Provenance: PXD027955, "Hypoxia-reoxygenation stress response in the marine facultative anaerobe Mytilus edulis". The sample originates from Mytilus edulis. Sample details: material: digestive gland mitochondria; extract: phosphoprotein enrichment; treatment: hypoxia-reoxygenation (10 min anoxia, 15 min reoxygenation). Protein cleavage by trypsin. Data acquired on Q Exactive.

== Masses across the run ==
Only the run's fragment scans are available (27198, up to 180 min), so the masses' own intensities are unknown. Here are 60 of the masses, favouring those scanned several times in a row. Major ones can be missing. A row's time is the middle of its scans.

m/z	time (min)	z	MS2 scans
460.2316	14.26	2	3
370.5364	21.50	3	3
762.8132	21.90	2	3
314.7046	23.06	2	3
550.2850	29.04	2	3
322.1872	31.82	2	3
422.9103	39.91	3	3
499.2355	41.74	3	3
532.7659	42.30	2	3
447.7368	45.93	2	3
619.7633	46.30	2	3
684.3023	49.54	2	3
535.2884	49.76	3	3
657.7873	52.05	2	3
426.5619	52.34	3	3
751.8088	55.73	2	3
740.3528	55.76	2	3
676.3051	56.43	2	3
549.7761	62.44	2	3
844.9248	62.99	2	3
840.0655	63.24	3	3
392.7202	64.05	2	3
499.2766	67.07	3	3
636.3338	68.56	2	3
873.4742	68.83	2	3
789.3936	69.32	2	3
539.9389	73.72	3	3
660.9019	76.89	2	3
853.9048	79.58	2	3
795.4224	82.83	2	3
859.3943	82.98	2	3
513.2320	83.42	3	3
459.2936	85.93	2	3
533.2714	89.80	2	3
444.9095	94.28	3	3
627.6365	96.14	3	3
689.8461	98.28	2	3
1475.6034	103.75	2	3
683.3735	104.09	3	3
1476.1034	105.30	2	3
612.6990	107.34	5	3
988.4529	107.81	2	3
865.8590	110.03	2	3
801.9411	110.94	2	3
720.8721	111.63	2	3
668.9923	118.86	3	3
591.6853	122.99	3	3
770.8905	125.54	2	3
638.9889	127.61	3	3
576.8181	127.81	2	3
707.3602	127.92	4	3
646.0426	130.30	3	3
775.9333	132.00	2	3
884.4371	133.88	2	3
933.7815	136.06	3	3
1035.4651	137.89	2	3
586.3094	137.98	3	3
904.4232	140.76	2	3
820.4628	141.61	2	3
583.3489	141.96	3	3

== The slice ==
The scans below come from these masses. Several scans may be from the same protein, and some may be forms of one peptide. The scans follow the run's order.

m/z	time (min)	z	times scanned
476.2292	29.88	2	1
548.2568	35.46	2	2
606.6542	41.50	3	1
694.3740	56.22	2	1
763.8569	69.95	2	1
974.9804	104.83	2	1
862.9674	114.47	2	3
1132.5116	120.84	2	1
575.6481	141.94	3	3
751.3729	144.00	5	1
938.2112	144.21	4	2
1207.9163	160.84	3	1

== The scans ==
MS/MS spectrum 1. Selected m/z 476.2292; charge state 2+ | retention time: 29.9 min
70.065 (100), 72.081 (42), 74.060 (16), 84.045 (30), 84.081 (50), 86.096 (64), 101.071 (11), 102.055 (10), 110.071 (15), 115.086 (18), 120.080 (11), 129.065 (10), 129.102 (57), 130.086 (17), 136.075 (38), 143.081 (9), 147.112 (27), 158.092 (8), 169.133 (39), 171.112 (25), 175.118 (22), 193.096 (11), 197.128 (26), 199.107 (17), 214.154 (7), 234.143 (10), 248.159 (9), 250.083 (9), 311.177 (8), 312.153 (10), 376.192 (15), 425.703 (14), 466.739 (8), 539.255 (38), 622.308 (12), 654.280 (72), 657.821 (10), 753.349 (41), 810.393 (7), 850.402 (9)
Top hit: TPVDYSGGR [firm, 99%]
Source protein: Protein disulfide-isomerase (MEDL_49254, A0A8S3TYR7)
Identified fragments: 70.065 P immonium; 72.081 V immonium; 74.060 a_1; 136.075 Y immonium; 158.092 y_1-NH3; 169.133 internal PV-CO; 171.112 a_2; 175.118 y_1; 197.128 internal PV; 199.107 b_2; 312.153 internal PVD; 376.192 y_4; 425.703 y_8++; 539.255 y_5; 654.280 y_6; 753.349 y_7; 850.402 y_8

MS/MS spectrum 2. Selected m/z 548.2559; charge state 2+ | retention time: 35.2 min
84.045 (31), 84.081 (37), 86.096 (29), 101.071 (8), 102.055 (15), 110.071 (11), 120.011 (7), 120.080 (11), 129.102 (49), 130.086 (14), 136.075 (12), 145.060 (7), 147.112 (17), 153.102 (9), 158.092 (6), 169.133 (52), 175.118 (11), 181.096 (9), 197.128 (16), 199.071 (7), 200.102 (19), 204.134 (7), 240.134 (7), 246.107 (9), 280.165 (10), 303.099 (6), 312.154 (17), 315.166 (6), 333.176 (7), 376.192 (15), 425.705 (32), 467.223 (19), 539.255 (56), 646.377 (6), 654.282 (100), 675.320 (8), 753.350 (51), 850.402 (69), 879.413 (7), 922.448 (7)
Relative to scan 1, the neutral mass is about 144.05 Da heavier. Shared peaks include scan 1's y_1, y_4, y_5, y_6, y_7, y_8 and y_8++.
Top hit: SGTPVDYSGGR [firm, 99%]
Source protein: Protein disulfide-isomerase (MEDL_49254, A0A8S3TYR7)
Identified fragments: 136.075 Y immonium; 145.060 b_2; 158.092 y_1-NH3; 169.133 internal PV-CO; 175.118 y_1; 197.128 internal PV; 246.107 b_3; 312.154 internal PVD; 376.192 y_4; 425.705 y_8++; 467.223 y_9-H2O++; 539.255 y_5; 654.282 y_6; 753.350 y_7; 850.402 y_8

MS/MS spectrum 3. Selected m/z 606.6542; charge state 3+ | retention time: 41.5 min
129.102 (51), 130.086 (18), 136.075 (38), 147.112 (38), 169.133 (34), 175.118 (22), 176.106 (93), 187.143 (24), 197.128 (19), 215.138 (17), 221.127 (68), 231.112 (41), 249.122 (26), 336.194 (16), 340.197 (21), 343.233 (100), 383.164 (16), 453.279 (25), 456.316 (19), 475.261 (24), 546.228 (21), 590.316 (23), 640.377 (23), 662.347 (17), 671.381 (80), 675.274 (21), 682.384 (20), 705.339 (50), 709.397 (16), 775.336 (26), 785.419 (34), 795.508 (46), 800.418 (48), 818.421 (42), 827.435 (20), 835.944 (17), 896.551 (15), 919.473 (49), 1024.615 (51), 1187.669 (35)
Top hit: KK[Carbamidomethyl]TGPAC[Carbamidomethyl]VTLDSVDAAK [speculative, 30%]; other [fair, 70%]
Source protein: Protein disulfide-isomerase (MEDL_49254, A0A8S3TYR7), if the peptide is right
Identified fragments: 129.102 y_1-H2O; 130.086 y_1-NH3; 147.112 y_1; 590.316 y_6; 640.377 b_6; 705.339 y_7; 800.418 b_7; 818.421 y_8; 919.473 y_9

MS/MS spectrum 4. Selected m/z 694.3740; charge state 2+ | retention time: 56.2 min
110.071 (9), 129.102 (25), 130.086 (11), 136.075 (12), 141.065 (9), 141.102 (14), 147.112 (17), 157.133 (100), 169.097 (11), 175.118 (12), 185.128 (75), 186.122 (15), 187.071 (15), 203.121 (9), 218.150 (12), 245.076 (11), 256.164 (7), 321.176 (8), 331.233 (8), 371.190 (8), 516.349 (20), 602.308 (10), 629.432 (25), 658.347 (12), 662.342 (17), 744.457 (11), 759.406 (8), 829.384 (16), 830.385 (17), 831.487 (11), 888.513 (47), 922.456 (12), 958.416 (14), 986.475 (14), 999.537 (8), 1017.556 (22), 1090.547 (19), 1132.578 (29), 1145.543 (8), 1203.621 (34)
Top hit: ALADEGSDIK[Carbamidomethyl]LAK [good, 90%]
Source protein: Protein disulfide-isomerase (MEDL_49254, A0A8S3TYR7)
Identified fragments: 129.102 y_1-H2O; 130.086 y_1-NH3; 147.112 y_1; 157.133 a_2; 185.128 b_2; 187.071 internal AD; 218.150 y_2; 245.076 internal DE; 256.164 b_3; 331.233 y_3; 371.190 b_4; 516.349 y_4; 602.308 y_11++; 629.432 y_5; 744.457 y_6; 831.487 y_7; 888.513 y_8; 999.537 y_9-H2O; 1017.556 y_9; 1132.578 y_10; 1203.621 y_11

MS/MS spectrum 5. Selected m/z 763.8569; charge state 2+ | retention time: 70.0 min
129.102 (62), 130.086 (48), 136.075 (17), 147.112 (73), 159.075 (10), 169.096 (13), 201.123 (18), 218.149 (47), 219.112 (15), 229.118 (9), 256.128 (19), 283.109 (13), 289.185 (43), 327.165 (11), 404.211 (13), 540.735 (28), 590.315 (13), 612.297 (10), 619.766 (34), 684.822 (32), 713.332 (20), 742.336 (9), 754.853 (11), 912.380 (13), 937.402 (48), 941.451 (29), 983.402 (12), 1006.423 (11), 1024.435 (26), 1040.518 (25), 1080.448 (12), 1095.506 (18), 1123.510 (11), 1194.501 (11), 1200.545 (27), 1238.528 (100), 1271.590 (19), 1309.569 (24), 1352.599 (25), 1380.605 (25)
Top hit: TGPAC[Carbamidomethyl]VTLDSVDAAK and a sodium ion in place of a proton (+21.982 Da), position not fixed by the fragments [good, 90%]
Source protein: Protein disulfide-isomerase (MEDL_49254, A0A8S3TYR7)
Identified fragments: 129.102 y_1-H2O; 130.086 y_1-NH3; 147.112 y_1; 159.075 b_2; 169.096 internal PA; 201.123 y_2-NH3; 218.149 y_2; 256.128 b_3; 289.185 y_3; 327.165 b_4; 404.211 y_4; 590.315 y_6; 684.822 y_13++; 713.332 y_14++; 754.853 precursor-H2O++; 937.402 b_9; 941.451 y_9; 1006.423 b_10-H2O; 1024.435 b_10; 1040.518 y_10; 1095.506 a_11; 1123.510 b_11; 1200.545 y_11; 1238.528 b_12; 1271.590 y_12; 1309.569 b_13; 1352.599 a_14; 1380.605 b_14

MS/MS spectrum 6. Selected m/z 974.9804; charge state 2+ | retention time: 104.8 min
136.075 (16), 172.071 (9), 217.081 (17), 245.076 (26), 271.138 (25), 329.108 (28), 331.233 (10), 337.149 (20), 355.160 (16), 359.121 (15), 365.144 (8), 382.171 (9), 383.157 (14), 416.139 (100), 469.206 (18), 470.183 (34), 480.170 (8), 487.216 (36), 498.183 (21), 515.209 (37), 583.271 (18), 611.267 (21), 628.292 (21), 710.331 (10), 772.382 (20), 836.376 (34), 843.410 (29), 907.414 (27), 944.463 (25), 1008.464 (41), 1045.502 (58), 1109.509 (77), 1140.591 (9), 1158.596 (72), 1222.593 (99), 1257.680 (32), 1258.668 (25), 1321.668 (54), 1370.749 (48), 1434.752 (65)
Top hit: DENGVLVLTTANM[Oxidation]EDALK [firm, 99%]
Source protein: Protein disulfide-isomerase (MEDL_49254, A0A8S3TYR7)
Identified fragments: 172.071 internal NG; 217.081 a_2; 245.076 b_2; 271.138 internal NGV; 331.233 y_3; 359.121 b_3; 416.139 b_4; 487.216 a_5; 498.183 b_5-NH3; 515.209 b_5; 611.267 b_6-NH3; 628.292 b_6; 710.331 b_7-NH3; 772.382 y_7-CH4SO; 836.376 y_7; 907.414 y_8; 944.463 y_9-CH4SO; 1008.464 y_9; 1109.509 y_10; 1158.596 y_11-CH4SO; 1222.593 y_11; 1321.668 y_12; 1370.749 y_13-CH4SO; 1434.752 y_13

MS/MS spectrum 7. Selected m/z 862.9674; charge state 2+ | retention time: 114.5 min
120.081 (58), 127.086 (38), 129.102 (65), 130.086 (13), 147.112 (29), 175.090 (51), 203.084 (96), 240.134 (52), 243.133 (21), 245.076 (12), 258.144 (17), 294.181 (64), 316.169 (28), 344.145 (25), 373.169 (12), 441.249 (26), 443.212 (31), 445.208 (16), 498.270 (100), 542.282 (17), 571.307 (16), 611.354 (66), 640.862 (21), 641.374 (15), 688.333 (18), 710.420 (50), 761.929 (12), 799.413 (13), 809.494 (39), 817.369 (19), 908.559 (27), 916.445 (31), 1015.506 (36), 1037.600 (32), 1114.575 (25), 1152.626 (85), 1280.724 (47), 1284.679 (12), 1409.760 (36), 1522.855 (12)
Top hit: AMIEKDEVVVIGFFK [firm, 99%]
Source protein: Protein disulfide-isomerase (MEDL_49254, A0A8S3TYR7)
Identified fragments: 120.081 F immonium; 129.102 y_1-H2O; 130.086 y_1-NH3; 147.112 y_1; 175.090 a_2; 203.084 b_2; 240.134 internal EK-H2O; 243.133 internal IE; 245.076 internal DE; 258.144 internal EK; 294.181 y_2; 316.169 b_3; 344.145 internal DEV; 373.169 internal EKD; 441.249 y_3; 443.212 internal DEVV; 445.208 b_4; 498.270 y_4; 611.354 y_5; 640.862 y_11++; 688.333 b_6; 710.420 y_6; 761.929 y_13++; 809.494 y_7; 817.369 b_7; 908.559 y_8; 916.445 b_8; 1015.506 b_9; 1037.600 y_9; 1114.575 b_10; 1152.626 y_10; 1280.724 y_11; 1284.679 b_12; 1409.760 y_12; 1522.855 y_13

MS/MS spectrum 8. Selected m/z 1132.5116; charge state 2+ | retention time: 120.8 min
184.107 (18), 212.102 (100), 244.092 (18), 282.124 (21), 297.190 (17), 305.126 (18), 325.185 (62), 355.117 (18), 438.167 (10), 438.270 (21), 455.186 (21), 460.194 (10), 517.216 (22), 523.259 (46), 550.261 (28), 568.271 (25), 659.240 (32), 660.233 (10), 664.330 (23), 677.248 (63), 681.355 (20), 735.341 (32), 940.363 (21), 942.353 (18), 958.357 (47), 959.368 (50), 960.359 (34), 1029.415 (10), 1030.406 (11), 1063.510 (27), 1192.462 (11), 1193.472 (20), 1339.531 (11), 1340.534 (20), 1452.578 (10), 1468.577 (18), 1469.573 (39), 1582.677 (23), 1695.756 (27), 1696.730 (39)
Top hit: ENPNILIEFYAPWC[Carbamidomethyl]GH[Oxidation]C[Carbamidomethyl]K [speculative, 30%]; other [fair, 70%]
Source protein: Protein disulfide-isomerase (MEDL_49254, A0A8S3TYR7), if the peptide is right
Identified fragments: 244.092 b_2; 325.185 internal PNI; 438.270 internal PNIL; 455.186 b_4; 460.194 y_3; 517.216 y_4; 550.261 b_5-H2O; 568.271 b_5; 664.330 b_6-NH3; 677.248 y_5; 681.355 b_6; 1452.578 y_11-H2O

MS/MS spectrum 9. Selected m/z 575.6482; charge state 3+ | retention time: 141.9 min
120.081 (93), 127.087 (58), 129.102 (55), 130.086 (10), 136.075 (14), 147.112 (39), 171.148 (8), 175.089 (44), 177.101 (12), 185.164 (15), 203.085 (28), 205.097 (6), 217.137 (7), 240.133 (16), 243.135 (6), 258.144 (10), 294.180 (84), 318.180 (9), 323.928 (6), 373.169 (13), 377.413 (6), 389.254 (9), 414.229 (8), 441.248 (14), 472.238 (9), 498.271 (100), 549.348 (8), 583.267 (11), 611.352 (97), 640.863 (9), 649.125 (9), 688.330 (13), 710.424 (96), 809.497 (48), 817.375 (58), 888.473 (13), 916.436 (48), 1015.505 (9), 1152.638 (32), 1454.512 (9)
The same neutral mass as scan 7, in a different charge state, but 27 min later. The peaks in common include that scan's y_2, y_3, y_4, y_5, y_6, y_7, y_10 and y_11++.
Top hit: AMIEKDEVVVIGFFK [firm, 99%]
Source protein: Protein disulfide-isomerase (MEDL_49254, A0A8S3TYR7)
Identified fragments: 120.081 F immonium; 129.102 y_1-H2O; 130.086 y_1-NH3; 147.112 y_1; 175.089 a_2; 177.101 internal GF-CO; 203.085 b_2; 205.097 internal GF; 240.133 internal EK-H2O; 243.135 internal IE; 258.144 internal EK; 294.180 y_2; 318.180 internal IGF; 373.169 internal EKD; 441.248 y_3; 472.238 internal KDEV; 498.271 y_4; 611.352 y_5; 640.863 y_11++; 688.330 b_6; 710.424 y_6; 809.497 y_7; 817.375 b_7; 916.436 b_8; 1015.505 b_9; 1152.638 y_10

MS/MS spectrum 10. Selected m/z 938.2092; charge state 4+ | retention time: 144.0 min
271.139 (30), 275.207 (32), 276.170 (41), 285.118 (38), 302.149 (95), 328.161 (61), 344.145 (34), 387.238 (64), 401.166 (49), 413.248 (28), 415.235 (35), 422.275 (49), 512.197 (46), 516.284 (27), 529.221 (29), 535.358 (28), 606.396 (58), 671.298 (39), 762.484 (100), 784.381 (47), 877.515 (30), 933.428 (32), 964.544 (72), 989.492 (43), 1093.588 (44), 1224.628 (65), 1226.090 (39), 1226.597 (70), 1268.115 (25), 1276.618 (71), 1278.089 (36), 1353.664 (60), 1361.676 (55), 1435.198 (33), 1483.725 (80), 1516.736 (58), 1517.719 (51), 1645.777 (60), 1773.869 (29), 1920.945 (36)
Top hit: AAQGIDDIPFGITSNTDIFKEYEMESDGVALFKK [firm, 99%]
Source protein: Protein disulfide-isomerase (MEDL_49254, A0A8S3TYR7)
Identified fragments: 271.139 b_3; 275.207 y_2; 276.170 internal FK; 302.149 internal PFG; 328.161 b_4; 344.145 internal IDD; 401.166 internal GIDD; 415.235 internal IPFG; 422.275 y_3; 516.284 internal PFGIT; 535.358 y_4; 606.396 y_5; 671.298 b_7; 762.484 y_7; 784.381 b_8; 877.515 y_8; 964.544 y_9; 989.492 y_26+++; 1093.588 y_10; 1224.628 y_11; 1226.090 y_21++; 1226.597 y_21++ isotope; 1276.618 y_22++; 1353.664 y_12; 1361.676 y_24++; 1435.198 y_25++; 1483.725 y_26++; 1516.736 y_13; 1645.777 y_14; 1773.869 y_15; 1920.945 y_16

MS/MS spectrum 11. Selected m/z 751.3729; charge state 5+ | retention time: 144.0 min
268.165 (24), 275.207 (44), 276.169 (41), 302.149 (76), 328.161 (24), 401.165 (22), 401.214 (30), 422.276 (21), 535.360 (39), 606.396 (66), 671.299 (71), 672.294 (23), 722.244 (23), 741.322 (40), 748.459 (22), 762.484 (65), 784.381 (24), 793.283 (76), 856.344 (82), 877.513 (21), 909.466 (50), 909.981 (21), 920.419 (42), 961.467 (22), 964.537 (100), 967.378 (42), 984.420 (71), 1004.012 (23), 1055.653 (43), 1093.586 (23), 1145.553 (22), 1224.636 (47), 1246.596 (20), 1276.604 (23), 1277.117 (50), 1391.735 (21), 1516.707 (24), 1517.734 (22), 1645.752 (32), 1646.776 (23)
Top hit: AAQGIDDIPFGITSNTDIFKEYEMESDGVALFKK as its M+3 isotope [good, 85%]; other [speculative, 15%]
Source protein: Protein disulfide-isomerase (MEDL_49254, A0A8S3TYR7)
Identified fragments: 275.207 y_2; 276.169 internal FK; 302.149 internal PFG; 328.161 b_4; 401.165 internal GIDD; 422.276 y_3; 535.360 y_4; 606.396 y_5; 671.299 b_7; 762.484 y_7; 784.381 b_8; 877.513 y_8; 964.537 y_9; 1093.586 y_10; 1224.636 y_11; 1276.604 y_22++; 1646.776 y_29-NH3++

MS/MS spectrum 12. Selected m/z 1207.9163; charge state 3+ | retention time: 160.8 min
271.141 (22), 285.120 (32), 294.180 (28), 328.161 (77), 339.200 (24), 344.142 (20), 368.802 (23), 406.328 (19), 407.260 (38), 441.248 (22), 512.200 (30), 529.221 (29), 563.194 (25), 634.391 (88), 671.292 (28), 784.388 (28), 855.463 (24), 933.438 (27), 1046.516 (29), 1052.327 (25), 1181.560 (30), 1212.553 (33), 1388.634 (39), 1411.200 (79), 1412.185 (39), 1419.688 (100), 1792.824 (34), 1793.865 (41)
Relative to scan 10, this peptide measures about 128.08 Da lighter. Recurring here: that scan's b_3, b_4, b_7 and b_8. Shifted by that mass, divided by the ion's charge: scan 10's y_7 to 634.391 (y_6 here), y_13 to 1388.634 (y_12 here), y_22++ to 1212.553 (y_21++ here), y_26++ to 1419.688 (y_25++ here).
Top hit: AAQGIDDIPFGITSNTDIFKEYEMESDGVALFK [good, 90%]
Source protein: Protein disulfide-isomerase (MEDL_49254, A0A8S3TYR7)
Identified fragments: 271.141 b_3; 294.180 y_2; 328.161 b_4; 344.142 internal IDD; 407.260 y_3; 441.248 b_5; 634.391 y_6; 671.292 b_7; 784.388 b_8; 1181.560 b_12-NH3; 1212.553 y_21++; 1388.634 y_12; 1419.688 y_25++; 1792.824 y_15

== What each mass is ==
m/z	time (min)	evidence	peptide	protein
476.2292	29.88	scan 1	TPVDYSGGR	Protein disulfide-isomerase (A0A8S3TYR7)
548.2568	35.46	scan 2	SGTPVDYSGGR	Protein disulfide-isomerase (A0A8S3TYR7)
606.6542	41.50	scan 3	KK[Carbamidomethyl]TGPAC[Carbamidomethyl]VTLDSVDAAK (only a guess)	Protein disulfide-isomerase (A0A8S3TYR7), if the peptide is right
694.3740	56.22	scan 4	ALADEGSDIK[Carbamidomethyl]LAK	Protein disulfide-isomerase (A0A8S3TYR7)
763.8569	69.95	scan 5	TGPAC[Carbamidomethyl]VTLDSVDAAK and a sodium ion in place of a proton (+21.982 Da), position not fixed by the fragments	Protein disulfide-isomerase (A0A8S3TYR7)
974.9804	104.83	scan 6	DENGVLVLTTANM[Oxidation]EDALK	Protein disulfide-isomerase (A0A8S3TYR7)
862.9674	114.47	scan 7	AMIEKDEVVVIGFFK	Protein disulfide-isomerase (A0A8S3TYR7)
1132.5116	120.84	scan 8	ENPNILIEFYAPWC[Carbamidomethyl]GH[Oxidation]C[Carbamidomethyl]K (only a guess)	Protein disulfide-isomerase (A0A8S3TYR7), if the peptide is right
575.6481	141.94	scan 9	AMIEKDEVVVIGFFK	Protein disulfide-isomerase (A0A8S3TYR7)
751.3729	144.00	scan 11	AAQGIDDIPFGITSNTDIFKEYEMESDGVALFKK as its M+3 isotope	Protein disulfide-isomerase (A0A8S3TYR7)
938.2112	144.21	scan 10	AAQGIDDIPFGITSNTDIFKEYEMESDGVALFKK	Protein disulfide-isomerase (A0A8S3TYR7)
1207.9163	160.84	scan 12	AAQGIDDIPFGITSNTDIFKEYEMESDGVALFK	Protein disulfide-isomerase (A0A8S3TYR7)

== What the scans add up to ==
- Scans 1, 2, 4, 5, 6, 7, 9, 10, 11 and 12: 8 peptides of Protein disulfide-isomerase (MEDL_49254, A0A8S3TYR7). These scans cover residues 21-38, 68-80, 106-116, 129-158 and 171-204 of its 497 residues. Scans 3 and 8 may belong here too.